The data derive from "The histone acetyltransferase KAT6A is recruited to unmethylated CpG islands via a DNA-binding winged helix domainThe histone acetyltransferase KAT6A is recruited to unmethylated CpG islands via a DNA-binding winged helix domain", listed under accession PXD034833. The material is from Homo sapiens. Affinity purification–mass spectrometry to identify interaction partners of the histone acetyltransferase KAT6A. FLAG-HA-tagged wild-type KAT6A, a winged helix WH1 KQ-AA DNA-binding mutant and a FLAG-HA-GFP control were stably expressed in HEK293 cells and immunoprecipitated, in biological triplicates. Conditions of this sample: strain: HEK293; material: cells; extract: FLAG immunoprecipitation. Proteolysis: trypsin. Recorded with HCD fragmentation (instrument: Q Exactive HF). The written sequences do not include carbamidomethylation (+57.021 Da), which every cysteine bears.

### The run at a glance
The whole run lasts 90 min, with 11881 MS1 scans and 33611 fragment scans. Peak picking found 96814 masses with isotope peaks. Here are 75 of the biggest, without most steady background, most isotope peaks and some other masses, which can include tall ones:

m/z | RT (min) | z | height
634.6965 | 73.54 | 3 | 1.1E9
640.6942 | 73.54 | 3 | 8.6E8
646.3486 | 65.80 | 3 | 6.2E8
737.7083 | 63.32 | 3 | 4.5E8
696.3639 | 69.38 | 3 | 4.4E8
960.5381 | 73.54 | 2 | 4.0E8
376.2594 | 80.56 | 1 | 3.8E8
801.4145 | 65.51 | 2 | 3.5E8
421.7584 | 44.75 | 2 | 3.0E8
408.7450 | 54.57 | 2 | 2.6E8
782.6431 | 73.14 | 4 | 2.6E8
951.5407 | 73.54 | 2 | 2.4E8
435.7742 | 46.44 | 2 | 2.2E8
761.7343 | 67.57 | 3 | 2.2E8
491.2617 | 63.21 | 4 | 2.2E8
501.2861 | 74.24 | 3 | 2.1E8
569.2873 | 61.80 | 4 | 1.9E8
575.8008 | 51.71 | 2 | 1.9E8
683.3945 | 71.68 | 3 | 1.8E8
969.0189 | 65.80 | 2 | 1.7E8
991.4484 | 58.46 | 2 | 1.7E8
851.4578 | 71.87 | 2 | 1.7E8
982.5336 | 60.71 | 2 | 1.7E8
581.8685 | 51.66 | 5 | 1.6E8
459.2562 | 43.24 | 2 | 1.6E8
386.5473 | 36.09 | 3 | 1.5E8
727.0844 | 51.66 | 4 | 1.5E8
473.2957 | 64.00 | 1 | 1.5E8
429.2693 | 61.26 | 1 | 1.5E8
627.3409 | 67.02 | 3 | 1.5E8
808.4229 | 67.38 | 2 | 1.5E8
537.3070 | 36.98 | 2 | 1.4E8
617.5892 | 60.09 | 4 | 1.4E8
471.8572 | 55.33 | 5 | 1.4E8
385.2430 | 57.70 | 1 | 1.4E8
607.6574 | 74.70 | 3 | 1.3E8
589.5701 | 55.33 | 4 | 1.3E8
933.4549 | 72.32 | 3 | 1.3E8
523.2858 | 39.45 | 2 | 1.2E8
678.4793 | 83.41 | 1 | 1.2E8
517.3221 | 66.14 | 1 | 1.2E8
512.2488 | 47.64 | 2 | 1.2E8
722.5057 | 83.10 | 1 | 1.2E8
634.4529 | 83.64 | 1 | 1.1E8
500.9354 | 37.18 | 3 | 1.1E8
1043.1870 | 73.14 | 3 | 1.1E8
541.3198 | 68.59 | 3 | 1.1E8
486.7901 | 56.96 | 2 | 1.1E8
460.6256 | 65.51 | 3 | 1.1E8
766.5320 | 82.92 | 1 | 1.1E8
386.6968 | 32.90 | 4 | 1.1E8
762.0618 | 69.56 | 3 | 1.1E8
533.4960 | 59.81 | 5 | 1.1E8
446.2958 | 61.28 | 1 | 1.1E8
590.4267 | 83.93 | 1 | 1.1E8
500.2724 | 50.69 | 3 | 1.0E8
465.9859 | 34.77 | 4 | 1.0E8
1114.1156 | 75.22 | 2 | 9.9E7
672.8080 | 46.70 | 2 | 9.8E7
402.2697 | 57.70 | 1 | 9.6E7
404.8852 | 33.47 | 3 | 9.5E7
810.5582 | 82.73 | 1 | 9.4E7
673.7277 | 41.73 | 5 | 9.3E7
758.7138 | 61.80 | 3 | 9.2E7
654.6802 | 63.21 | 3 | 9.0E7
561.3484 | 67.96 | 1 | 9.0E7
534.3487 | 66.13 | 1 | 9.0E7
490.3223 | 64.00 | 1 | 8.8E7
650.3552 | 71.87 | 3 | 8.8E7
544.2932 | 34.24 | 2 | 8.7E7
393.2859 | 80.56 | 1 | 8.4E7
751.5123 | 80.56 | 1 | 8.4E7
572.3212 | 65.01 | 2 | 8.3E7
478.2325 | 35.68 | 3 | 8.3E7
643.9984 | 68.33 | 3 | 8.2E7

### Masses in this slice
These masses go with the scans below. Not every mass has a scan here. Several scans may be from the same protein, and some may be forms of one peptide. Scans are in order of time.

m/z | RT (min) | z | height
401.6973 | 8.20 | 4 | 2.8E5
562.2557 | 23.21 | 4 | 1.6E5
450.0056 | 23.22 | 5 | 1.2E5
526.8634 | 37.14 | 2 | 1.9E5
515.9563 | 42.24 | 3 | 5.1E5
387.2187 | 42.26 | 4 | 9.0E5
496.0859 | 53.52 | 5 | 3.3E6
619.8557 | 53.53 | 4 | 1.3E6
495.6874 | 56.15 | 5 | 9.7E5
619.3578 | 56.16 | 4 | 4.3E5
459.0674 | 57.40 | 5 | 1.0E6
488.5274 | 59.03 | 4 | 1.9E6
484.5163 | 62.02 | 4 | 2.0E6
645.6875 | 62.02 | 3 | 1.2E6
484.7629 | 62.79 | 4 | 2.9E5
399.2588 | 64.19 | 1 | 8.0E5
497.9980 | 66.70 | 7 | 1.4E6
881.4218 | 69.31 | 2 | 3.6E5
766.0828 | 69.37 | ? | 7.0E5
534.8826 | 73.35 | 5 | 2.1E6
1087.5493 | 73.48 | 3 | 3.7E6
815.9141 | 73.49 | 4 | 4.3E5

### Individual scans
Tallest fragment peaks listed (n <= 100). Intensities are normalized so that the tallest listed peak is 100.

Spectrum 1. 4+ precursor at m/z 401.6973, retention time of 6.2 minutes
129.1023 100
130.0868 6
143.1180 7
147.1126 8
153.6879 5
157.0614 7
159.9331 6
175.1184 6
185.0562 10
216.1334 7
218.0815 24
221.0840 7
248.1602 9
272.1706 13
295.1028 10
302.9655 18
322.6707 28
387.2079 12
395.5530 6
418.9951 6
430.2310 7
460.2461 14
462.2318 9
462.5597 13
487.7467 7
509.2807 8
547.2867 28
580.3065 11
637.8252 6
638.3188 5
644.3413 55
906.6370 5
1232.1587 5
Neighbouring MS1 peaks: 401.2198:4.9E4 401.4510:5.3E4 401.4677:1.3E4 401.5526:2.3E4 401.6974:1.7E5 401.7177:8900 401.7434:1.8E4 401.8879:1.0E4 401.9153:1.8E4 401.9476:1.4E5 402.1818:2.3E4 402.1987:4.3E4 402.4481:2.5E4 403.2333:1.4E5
Matched peaks: -
Shortlist: none found

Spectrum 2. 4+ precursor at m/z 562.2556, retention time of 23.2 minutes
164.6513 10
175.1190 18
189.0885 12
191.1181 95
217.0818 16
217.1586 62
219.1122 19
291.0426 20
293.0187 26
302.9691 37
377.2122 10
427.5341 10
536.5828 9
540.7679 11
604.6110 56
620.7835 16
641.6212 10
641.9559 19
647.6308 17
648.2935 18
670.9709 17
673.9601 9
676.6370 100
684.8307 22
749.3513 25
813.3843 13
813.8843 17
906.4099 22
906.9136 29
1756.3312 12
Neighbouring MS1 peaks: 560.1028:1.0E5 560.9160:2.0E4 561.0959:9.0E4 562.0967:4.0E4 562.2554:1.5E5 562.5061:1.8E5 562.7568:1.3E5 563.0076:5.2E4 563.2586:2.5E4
Matched peaks: {"y17^3+": 676.6370, "a2": 191.1181, "y15^3+": 604.6110, "y15^2+ isotope": 906.9136, "y12^2+": 749.3513, "y11^2+": 684.8307, "y15^2+": 906.4099, "b2": 219.1122, "y1": 175.1190, "y16^3+": 647.6308, "y13^2+ isotope": 813.8843, "y10^2+": 620.7835, "int SE": 217.0818, "y13^2+": 813.3843, "int SE-CO": 189.0885, "y9^2+": 540.7679}
Shortlist:
1. AFSEGEQEKCGSETHHTRR - 0.99

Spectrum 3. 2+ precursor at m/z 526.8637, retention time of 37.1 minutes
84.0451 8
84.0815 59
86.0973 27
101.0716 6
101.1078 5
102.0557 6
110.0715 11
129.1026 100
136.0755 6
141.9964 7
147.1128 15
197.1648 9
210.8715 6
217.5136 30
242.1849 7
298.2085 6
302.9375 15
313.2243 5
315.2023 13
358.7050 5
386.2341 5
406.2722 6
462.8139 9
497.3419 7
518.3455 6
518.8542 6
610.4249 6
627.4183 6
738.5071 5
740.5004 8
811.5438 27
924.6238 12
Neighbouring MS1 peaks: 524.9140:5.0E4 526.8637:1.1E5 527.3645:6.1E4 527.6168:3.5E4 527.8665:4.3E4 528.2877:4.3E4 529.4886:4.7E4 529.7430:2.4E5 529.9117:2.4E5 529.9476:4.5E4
Matched peaks: {"y1-H2O": 129.1026, "immonium K-NH3": 84.0815, "immonium L/I": 86.0973, "y8": 811.5438, "y1": 147.1128, "y3": 315.2023, "y9": 924.6238, "y9^2+": 462.8139, "y7": 740.5004, "b2": 242.1849, "y6": 627.4183, "y8^2+": 406.2722, "precursor-NH3^2+": 518.3455, "y4": 386.2341, "a1": 101.1078, "b3": 313.2243}
Shortlist:
1. KLALLKAPAK - 0.99

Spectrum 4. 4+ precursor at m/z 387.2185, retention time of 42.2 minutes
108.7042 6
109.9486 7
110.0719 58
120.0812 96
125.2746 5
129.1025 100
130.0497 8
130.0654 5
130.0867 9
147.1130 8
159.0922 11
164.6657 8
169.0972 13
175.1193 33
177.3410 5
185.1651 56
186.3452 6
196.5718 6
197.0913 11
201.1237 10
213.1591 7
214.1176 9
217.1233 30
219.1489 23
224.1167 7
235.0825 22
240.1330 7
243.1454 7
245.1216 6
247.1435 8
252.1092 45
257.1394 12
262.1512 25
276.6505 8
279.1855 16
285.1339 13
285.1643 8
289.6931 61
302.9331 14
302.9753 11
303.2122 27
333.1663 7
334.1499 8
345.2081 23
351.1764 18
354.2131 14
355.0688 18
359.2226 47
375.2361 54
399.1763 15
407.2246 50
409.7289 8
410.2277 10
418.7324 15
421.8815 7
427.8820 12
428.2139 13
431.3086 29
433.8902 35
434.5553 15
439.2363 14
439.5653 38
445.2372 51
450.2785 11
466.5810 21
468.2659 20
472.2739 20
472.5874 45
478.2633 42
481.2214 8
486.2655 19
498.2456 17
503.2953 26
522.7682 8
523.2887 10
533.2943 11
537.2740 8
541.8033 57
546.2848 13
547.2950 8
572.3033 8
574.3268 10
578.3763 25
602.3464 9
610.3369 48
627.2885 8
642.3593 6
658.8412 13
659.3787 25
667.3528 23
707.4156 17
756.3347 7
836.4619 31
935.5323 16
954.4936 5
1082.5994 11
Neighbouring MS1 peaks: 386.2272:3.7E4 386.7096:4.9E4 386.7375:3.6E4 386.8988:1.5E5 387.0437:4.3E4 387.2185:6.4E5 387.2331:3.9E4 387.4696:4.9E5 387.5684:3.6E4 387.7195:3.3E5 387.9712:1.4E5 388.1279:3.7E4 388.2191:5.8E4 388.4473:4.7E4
Matched peaks: {"y1-H2O": 129.1025, "immonium F": 120.0812, "y4^2+": 289.6931, "immonium H": 110.0719, "y8^2+": 541.8033, "a2": 185.1651, "y10^3+": 445.2372, "y9^3+": 407.2246, "y9^2+": 610.3369, "int NH": 252.1092, "y11^3+": 478.2633, "y6": 836.4619, "y3": 431.3086, "y2": 303.2122, "y4": 578.3763, "y5-H2O^2+": 345.2081, "y10^2+": 667.3528, "int FV-CO": 219.1489, "y7^2+": 468.2659, "int VNH": 351.1764, "y5": 707.4156, "int VNHF": 498.2456, "y7": 935.5323, "int NHF": 399.1763, "y6^2+": 418.7324, "y5^2+": 354.2131, "int HF": 285.1339, "y10-NH3^2+": 658.8412, "int HF-CO": 257.1394, "y8-NH3^2+": 533.2943, "y8": 1082.5994, "y6-NH3^2+": 410.2277, "int VN": 214.1176, "y1-NH3": 130.0867, "y1": 147.1130, "int FV": 247.1435, "y6-H2O^2+": 409.7289, "b2": 213.1591}
Shortlist:
1. LVNHFVEEFKRK - 0.99

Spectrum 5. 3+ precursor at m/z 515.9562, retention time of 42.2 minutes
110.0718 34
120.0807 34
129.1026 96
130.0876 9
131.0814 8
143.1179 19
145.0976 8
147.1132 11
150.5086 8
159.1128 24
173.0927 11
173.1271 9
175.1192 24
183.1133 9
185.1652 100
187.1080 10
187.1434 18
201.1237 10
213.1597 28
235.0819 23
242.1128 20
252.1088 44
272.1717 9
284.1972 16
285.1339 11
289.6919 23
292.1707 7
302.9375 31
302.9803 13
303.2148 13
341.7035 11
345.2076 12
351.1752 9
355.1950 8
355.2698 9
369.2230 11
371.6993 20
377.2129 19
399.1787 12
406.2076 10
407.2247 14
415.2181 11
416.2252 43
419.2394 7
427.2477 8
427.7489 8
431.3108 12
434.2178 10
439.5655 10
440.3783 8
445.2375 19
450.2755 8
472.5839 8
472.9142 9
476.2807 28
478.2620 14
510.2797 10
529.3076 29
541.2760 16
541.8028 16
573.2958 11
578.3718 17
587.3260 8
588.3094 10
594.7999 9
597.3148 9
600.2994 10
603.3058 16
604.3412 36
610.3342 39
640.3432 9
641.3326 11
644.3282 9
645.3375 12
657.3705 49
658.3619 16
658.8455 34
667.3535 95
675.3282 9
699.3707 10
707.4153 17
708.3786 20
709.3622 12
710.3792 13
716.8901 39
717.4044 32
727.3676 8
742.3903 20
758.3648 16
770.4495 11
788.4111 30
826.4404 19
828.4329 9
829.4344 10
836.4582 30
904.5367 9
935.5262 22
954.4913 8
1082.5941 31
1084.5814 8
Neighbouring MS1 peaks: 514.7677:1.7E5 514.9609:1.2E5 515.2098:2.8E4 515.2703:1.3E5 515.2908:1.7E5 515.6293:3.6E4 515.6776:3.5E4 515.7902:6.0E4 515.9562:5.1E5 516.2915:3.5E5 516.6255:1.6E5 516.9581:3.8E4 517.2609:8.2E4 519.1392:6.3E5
The same neutral mass as scan 4, at another charge and at about the same time. Shared peaks include that scan's y7, y8, y8^2+, y9^2+, y9^3+, y10^2+, y10^3+ and y11^3+.
Matched peaks: {"a2": 185.1652, "y1-H2O": 129.1026, "y10^2+": 667.3535, "y9^2+": 610.3342, "y11^2+": 716.8901, "y10-NH3^2+": 658.8455, "immonium H": 110.0718, "immonium F": 120.0807, "y8": 1082.5941, "y6": 836.4582, "b2": 213.1597, "y4^2+": 289.6919, "y7": 935.5262, "y11-NH3^2+": 708.3786, "y10^3+": 445.2375, "y4": 578.3718, "y5": 707.4153, "y10-H2O^2+": 658.3619, "y8^2+": 541.8028, "y11^3+": 478.2620, "y9^3+": 407.2247, "y2": 303.2148, "int NHF": 399.1787, "y3": 431.3108, "y5-H2O^2+": 345.2076, "y1": 147.1132, "precursor-NH3^3+": 510.2797, "int VNH": 351.1752, "y1-NH3": 130.0876}
Shortlist:
1. LVNHFVEEFKRK - 0.99

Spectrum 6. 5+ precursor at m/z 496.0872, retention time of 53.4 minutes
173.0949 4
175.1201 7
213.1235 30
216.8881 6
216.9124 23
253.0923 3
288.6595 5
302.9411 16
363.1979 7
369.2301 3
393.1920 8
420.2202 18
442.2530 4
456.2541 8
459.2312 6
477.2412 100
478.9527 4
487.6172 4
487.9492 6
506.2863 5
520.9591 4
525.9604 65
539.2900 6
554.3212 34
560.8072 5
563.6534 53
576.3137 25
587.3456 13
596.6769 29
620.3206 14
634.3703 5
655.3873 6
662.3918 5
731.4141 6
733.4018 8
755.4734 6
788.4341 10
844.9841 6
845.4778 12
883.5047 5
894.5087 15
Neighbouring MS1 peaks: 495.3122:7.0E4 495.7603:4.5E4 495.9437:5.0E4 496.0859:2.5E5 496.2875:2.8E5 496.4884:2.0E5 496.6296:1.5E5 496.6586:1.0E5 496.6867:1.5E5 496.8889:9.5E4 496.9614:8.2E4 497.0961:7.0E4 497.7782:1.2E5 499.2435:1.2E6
Matched peaks: {"y5": 477.2412, "b14^3+": 525.9604, "b15^3+": 563.6534, "b16^3+": 596.6769, "y6": 576.3137, "y4": 420.2202, "b16^2+": 894.5087, "b14^2+": 788.4341, "y14^2+": 733.4018, "b4": 456.2541, "y3": 363.1979, "y1": 175.1201, "b15^2+": 844.9841, "y5-H2O": 459.2312, "b13^3+ isotope": 487.9492, "b6": 655.3873, "b12^2+": 662.3918, "y6^2+": 288.6595, "b8": 883.5047, "b17^3+": 634.3703, "b13^3+": 487.6172, "b8^2+": 442.2530, "y3-H2O^2+": 173.0949, "int HD": 253.0923}
Shortlist:
1. ALRDAKLDKAQIHDLVLVGGSTR - 0.99

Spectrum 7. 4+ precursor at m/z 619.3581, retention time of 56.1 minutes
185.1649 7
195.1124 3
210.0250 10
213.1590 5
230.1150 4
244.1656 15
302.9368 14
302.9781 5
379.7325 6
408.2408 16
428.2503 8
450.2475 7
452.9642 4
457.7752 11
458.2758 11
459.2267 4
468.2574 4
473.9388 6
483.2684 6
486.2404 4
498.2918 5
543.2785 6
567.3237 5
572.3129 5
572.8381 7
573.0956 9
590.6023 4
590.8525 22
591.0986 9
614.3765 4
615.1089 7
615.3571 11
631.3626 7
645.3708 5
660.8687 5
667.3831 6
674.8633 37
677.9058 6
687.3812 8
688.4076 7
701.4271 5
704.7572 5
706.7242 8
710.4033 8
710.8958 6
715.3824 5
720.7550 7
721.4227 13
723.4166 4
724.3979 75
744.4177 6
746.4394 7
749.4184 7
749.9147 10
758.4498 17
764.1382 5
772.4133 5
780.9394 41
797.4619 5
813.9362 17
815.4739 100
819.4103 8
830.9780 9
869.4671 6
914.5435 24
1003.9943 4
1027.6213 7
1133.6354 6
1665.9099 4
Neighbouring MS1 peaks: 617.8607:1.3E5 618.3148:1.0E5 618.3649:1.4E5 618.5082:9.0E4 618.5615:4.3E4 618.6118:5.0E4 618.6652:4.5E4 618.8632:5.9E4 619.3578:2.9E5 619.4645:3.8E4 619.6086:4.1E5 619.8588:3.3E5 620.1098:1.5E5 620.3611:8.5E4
Matched peaks: {"y8": 815.4739, "b13^2+": 724.3979, "b14^2+": 780.9394, "b12^2+": 674.8633, "y9": 914.5435, "y7": 758.4498, "y8^2+": 408.2408, "y2": 244.1656, "int STRI": 458.2758, "y9^2+": 457.7752, "precursor-NH3^4+ isotope": 615.3571, "b4": 428.2503, "b20^3+": 706.7242, "y10": 1027.6213, "y21^4+": 572.8381, "int LV-CO": 185.1649, "y14^2+": 746.4394, "precursor-NH3^4+": 615.1089, "b12^3+": 450.2475, "y20^3+": 720.7550, "b5": 543.2785, "b13^3+": 483.2684, "b21^3+": 744.4177, "y13^2+": 677.9058, "y7^2+": 379.7325, "y8-H2O": 797.4619, "int LV": 213.1590, "y6": 701.4271, "y22^4+": 590.6023}
Shortlist:
1. DAKLDKAQIHDLVLVGGSTRIPK - 0.99

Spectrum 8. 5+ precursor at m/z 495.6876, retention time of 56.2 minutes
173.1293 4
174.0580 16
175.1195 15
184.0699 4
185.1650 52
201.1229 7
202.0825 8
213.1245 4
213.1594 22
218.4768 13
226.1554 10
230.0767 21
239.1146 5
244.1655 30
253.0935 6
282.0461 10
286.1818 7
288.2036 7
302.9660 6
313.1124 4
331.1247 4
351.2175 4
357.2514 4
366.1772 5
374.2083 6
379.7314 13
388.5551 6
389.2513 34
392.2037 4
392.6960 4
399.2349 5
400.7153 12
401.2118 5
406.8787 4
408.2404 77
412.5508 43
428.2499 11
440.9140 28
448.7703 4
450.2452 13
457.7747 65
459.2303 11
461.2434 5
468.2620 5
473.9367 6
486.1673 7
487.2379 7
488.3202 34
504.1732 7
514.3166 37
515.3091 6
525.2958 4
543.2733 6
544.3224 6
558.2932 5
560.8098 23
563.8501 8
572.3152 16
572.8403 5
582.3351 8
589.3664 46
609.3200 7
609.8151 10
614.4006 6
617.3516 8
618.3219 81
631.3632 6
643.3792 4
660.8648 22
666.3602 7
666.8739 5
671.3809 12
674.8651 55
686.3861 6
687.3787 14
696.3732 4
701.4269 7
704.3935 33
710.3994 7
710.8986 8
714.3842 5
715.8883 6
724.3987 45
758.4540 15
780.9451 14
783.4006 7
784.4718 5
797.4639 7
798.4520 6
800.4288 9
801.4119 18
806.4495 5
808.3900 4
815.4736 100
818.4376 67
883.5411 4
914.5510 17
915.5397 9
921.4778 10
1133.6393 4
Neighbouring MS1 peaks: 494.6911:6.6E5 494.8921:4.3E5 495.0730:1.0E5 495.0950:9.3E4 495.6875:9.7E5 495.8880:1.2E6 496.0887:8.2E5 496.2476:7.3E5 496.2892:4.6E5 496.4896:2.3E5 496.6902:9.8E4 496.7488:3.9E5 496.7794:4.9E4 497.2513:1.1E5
Same neutral mass as scan 7, at another charge and at about the same time. The peaks in common include scan 7's b14^2+, y2, y6, y7, y7^2+, y8, y8^2+ and y9^2+.
Matched peaks: {"y8": 815.4736, "b11^2+": 618.3219, "y8^2+": 408.2404, "y9^2+": 457.7747, "b12^2+": 674.8651, "int LV-CO": 185.1650, "b13^2+": 724.3987, "b11^3+": 412.5508, "y10^2+": 514.3166, "y2": 244.1655, "b10^2+": 560.8098, "int LV": 213.1594, "y7": 758.4540, "b14^2+": 780.9451, "b12^3+": 450.2452, "y7^2+": 379.7314, "b4": 428.2499, "b11-NH3^2+": 609.8151, "y2-H2O": 226.1554, "int GGS": 202.0825, "y11^2+": 563.8501, "y8-H2O": 797.4639, "b11-H2O^2+": 609.3200, "y6": 701.4269, "b5": 543.2733, "y5": 614.4006, "b13-NH3^2+": 715.8883, "int HD": 253.0935, "y8-NH3": 798.4520, "b10^3+": 374.2083, "y8-H2O^2+": 399.2349, "int IHD": 366.1772, "int GGS-H2O": 184.0699, "y9-H2O^2+": 448.7703, "y3": 357.2514, "y6^2+": 351.2175}
Shortlist:
1. DAKLDKAQIHDLVLVGGSTRIPK - 0.99

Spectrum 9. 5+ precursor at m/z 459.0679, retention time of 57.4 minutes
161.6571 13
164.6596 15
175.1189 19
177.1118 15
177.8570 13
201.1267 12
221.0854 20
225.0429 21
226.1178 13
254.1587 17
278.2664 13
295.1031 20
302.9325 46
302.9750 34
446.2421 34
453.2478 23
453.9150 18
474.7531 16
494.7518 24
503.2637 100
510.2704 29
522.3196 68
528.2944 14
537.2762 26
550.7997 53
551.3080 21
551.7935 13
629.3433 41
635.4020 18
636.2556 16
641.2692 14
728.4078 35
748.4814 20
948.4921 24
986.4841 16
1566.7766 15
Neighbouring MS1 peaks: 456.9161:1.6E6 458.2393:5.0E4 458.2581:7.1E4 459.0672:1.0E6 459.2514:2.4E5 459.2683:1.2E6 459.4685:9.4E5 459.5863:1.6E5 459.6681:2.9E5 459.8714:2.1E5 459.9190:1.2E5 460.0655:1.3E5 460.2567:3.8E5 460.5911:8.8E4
Matched peaks: {"b9^2+": 503.2637, "y4": 522.3196, "b8^2+": 446.2421, "b9-NH3^2+": 494.7518, "y6": 748.4814, "y1": 175.1189, "y5": 635.4020, "b10^2+": 551.7935}
Shortlist:
1. AIRGHLENNPALEKLLPHIR - 0.90

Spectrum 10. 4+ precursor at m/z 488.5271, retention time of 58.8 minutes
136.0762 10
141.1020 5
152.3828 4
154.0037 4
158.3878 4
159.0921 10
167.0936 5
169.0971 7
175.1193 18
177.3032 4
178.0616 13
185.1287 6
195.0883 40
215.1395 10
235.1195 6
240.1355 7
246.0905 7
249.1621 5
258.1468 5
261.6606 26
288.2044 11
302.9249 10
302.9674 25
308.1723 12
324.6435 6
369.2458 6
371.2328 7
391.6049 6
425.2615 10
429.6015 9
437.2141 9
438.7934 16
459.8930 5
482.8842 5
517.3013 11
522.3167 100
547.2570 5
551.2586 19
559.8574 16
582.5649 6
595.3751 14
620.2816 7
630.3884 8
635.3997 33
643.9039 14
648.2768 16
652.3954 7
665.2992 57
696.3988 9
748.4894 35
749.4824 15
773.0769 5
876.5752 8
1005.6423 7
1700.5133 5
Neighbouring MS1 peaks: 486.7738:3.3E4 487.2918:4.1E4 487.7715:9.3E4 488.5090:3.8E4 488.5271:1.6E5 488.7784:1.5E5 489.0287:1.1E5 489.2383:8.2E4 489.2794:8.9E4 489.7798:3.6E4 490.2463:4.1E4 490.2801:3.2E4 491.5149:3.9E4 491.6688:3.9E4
Compared with scan 9, this peptide measures about 340.22 Da lighter. The peaks in common include that scan's y1, y4, y5 and y6.
Matched peaks: {"y4": 522.3167, "b6": 665.2992, "b2": 195.0883, "y6": 748.4894, "y5": 635.3997, "y4^2+": 261.6606, "b5": 551.2586, "y1": 175.1193, "y9^2+": 559.8574, "y7^2+": 438.7934, "b6-NH3": 648.2768, "y10^2+": 595.3751, "y11^2+": 643.9039, "b3": 308.1723, "y2": 288.2044, "y3": 425.2615, "y11^3+": 429.6015, "b4": 437.2141, "y7": 876.5752, "int EK-H2O": 240.1355, "int PA": 169.0971, "b6-NH3^2+": 324.6435, "int PH": 235.1195, "int AL": 185.1287, "a2": 167.0936, "int EK": 258.1468, "int PA-CO": 141.1020}
Shortlist:
1. GHLENNPALEKLLPHIR - 0.99

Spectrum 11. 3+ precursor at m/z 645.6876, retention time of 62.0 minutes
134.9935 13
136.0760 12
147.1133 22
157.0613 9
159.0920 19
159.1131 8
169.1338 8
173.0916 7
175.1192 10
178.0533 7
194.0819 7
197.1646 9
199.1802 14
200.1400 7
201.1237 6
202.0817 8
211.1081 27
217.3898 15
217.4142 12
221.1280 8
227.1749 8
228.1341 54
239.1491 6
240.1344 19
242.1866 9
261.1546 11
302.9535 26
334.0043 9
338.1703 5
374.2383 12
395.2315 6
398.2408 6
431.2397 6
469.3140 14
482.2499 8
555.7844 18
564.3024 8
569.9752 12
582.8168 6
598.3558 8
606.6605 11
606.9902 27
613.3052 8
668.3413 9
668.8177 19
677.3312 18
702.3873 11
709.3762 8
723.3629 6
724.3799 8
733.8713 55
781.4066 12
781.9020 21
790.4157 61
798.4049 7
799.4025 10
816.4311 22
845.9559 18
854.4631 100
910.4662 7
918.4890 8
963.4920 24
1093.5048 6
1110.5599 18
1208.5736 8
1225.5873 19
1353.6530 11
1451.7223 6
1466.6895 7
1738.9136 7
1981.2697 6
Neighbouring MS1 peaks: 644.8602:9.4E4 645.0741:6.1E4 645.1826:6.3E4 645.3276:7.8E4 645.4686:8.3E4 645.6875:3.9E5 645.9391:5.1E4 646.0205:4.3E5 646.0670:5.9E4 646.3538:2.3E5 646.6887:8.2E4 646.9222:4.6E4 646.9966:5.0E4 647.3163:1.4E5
Matched peaks: {"y14^2+": 854.4631, "y13^2+": 790.4157, "y12^2+": 733.8713, "b2": 228.1341, "b2-NH3": 211.1081, "y8": 963.4920, "y1": 147.1133, "y7": 816.4311, "y13-NH3^2+": 781.9020, "y10": 1225.5873, "y11-NH3^2+": 668.8177, "y14-NH3^2+": 845.9559, "y9^2+": 555.7844, "y9": 1110.5599, "y11^2+": 677.3312, "b4": 469.3140, "int LL-CO": 199.1802, "b13^2+": 781.4066, "y3": 374.2383, "y14^3+": 569.9752, "y6": 702.3873, "y2": 261.1546, "y11": 1353.6530, "y7-NH3": 799.4025, "int KL": 242.1866, "y10-NH3": 1208.5736, "y8^2+": 482.2499, "y15^2+": 918.4890, "int LL": 227.1749, "y10^2+": 613.3052, "a2": 200.1400}
Shortlist:
1. VQKLLQDFFNGRDLNK - 0.99

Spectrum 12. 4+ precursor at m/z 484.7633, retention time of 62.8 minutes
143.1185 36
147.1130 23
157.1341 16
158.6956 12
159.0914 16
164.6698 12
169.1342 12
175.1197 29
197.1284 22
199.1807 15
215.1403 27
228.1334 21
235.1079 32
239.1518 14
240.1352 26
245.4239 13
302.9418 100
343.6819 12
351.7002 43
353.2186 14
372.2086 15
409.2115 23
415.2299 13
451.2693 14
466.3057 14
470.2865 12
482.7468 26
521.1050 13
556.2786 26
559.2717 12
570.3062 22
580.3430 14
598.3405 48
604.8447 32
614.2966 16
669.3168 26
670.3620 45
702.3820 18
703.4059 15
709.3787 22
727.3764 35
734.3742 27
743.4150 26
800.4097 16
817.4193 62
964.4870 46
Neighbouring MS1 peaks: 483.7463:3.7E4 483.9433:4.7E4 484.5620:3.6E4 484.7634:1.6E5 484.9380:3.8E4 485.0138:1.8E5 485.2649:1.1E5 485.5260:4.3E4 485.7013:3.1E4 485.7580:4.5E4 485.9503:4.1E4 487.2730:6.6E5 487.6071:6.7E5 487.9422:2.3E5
Compared with scan 11, the neutral mass is about 0.98 Da heavier. Shared peaks include scan 11's b2, y1 and y6. Shifted by that mass, divided by the ion's charge: scan 11's y7 to 817.4193, y8 to 964.4870, y8^2+ to 482.7468, y9^2+ to 556.2786, y12^2+ to 734.3742.
Matched peaks: {"y7": 817.4193, "y8": 964.4870, "y6^2+": 351.7002, "y12^2+": 734.3742, "y9^2+": 556.2786, "y11-NH3^2+": 669.3168, "y8^2+": 482.7468, "y7^2+": 409.2115, "y1": 147.1130, "y14^3+": 570.3062, "b2": 228.1334, "y6": 702.3820}
Shortlist:
1. VQKLLQDFFN(deam)GRDLNK - 0.90

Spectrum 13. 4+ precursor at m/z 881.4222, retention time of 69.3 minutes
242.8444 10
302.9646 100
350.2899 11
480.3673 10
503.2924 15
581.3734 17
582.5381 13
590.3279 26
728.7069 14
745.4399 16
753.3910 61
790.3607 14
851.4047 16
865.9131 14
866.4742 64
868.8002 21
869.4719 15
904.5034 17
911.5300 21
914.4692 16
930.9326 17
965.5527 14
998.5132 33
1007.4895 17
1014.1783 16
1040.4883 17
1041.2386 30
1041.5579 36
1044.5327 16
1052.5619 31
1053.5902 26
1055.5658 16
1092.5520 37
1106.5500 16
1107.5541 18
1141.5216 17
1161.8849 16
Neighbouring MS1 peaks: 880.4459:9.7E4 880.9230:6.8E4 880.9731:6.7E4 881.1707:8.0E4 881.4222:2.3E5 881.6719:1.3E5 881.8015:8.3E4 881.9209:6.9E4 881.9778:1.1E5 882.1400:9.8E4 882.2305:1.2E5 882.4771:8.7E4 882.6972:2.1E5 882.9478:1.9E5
Matched peaks: {"y7": 866.4742, "y6": 753.3910, "y9": 1052.5619, "y5": 590.3279, "b10 isotope": 1107.5541, "b18^2+": 1040.4883, "b9": 1007.4895, "b10": 1106.5500, "y15^2+": 851.4047, "y4": 503.2924, "y8": 965.5527}
Shortlist:
1. SSPFKDLMTVPESRDEEMSNSTSVIYSNLTR isolated at M+2 - 0.85

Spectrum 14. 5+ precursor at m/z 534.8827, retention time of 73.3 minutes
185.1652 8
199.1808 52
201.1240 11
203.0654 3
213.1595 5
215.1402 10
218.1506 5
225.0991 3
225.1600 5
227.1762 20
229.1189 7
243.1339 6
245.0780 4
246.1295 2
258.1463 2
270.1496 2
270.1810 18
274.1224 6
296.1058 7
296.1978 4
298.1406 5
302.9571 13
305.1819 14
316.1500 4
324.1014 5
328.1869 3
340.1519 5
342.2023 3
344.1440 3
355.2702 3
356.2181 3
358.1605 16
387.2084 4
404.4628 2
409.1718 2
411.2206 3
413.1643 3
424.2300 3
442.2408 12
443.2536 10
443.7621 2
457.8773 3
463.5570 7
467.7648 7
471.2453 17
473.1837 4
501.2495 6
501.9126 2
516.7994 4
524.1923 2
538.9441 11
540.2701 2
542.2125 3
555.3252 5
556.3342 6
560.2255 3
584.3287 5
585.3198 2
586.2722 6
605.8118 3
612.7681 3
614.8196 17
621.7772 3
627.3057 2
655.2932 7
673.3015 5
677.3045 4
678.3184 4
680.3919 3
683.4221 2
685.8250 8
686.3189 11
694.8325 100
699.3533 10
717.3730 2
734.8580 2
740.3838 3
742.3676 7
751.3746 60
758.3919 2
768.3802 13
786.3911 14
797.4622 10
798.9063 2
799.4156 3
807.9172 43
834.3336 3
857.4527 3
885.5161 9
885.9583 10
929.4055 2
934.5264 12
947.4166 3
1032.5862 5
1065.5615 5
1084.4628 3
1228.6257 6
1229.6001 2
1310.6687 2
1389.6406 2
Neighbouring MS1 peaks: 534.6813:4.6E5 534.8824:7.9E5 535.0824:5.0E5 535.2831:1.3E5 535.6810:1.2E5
Matched peaks: -
Shortlist: unidentified

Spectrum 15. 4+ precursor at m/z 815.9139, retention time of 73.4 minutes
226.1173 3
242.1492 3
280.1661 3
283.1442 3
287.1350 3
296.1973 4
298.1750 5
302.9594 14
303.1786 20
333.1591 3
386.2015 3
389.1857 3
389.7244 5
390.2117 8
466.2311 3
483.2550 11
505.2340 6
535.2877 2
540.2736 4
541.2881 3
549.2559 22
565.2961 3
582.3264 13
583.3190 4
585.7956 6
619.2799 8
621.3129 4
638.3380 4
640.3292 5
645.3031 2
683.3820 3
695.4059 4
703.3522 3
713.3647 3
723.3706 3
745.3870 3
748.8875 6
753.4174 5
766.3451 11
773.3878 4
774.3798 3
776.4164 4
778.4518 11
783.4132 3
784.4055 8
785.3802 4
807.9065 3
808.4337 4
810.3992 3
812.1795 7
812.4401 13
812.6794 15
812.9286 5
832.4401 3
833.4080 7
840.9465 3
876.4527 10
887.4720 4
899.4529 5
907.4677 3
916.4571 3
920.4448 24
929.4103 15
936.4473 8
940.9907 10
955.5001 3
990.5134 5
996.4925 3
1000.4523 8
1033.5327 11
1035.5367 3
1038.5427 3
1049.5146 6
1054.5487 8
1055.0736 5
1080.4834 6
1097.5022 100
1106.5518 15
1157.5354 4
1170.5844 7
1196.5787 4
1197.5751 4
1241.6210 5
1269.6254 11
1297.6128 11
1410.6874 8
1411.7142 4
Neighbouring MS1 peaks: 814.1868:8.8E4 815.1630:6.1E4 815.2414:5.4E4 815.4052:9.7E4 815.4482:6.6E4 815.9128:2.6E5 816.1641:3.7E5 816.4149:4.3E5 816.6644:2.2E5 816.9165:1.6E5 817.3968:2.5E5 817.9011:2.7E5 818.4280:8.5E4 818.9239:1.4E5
Matched peaks: {"y9": 1097.5022, "y9^2+": 549.2559, "y2": 303.1786, "b10": 1106.5518, "y7": 929.4103, "int PVTNAV": 582.3264, "b11": 1269.6254, "y6": 766.3451, "int PVTNA": 483.2550, "y11": 1297.6128, "b16^2+": 876.4527, "b8": 936.4473, "y3": 390.2117, "y8": 1000.4523, "y5": 619.2799, "y12": 1410.6874, "b9": 1049.5146, "y9-NH3": 1080.4834, "y4": 505.2340, "a11": 1241.6210, "int PVT": 298.1750, "b7": 773.3878, "y10 isotope": 1197.5751, "y10": 1196.5787, "int TNA": 287.1350, "a7": 745.3870, "int PVT-H2O": 280.1661, "b3": 389.1857, "int VTNA": 386.2015}
Shortlist:
1. MKEIAEAYLGYPVTNAVITVPAYFNDSQR - 0.99

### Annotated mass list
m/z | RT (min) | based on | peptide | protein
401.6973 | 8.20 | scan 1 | not assigned | -
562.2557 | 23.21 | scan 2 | AFSEGEQEKCGSETHHTRR | SETX
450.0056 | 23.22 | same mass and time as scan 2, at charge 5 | AFSEGEQEKCGSETHHTRR | SETX
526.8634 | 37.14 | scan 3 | KLALLKAPAK | C19orf53
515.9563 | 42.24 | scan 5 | LVNHFVEEFKRK | HSPA1A
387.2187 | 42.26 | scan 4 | LVNHFVEEFKRK | HSPA1A
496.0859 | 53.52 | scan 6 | ALRDAKLDKAQIHDLVLVGGSTR | HSPA1A
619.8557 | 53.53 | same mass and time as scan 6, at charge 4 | ALRDAKLDKAQIHDLVLVGGSTR | HSPA1A
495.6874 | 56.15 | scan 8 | DAKLDKAQIHDLVLVGGSTRIPK | HSPA1A
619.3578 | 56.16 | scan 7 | DAKLDKAQIHDLVLVGGSTRIPK | HSPA1A
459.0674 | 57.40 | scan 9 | AIRGHLENNPALEKLLPHIR | RPLP0
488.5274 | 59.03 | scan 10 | GHLENNPALEKLLPHIR | RPLP0
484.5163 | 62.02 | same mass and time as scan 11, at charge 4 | VQKLLQDFFNGRDLNK | HSPA1A
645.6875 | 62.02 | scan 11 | VQKLLQDFFNGRDLNK | HSPA1A
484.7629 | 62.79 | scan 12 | VQKLLQDFFN(deam)GRDLNK | HSPA1A
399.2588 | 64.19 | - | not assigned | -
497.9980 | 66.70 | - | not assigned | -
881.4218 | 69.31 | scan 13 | SSPFKDLMTVPESRDEEMSNSTSVIYSNLTR isolated at M+2 | SETX
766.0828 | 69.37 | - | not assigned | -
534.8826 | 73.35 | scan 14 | not assigned | -
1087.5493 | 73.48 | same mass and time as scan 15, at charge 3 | MKEIAEAYLGYPVTNAVITVPAYFNDSQR | HSPA1A
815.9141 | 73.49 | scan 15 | MKEIAEAYLGYPVTNAVITVPAYFNDSQR | HSPA1A

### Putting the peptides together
- Scans 2 and 13: 2 peptides of Probable helicase senataxin (SETX, Q7Z333). These scans cover residues 910-940 and 2637-2655 of its 2677 residues.
- Scans 4, 5, 6, 7, 8, 11, 12 and 15: 5 peptides of Heat shock 70 kDa protein 1A (HSPA1A, P0DMV8). These scans cover residues 127-155, 237-248 and 320-361 of its 641 residues.
- Scans 9 and 10: 2 peptides of Large ribosomal subunit protein uL10 (RPLP0, P05388). These scans cover residues 64-83 of its 317 residues.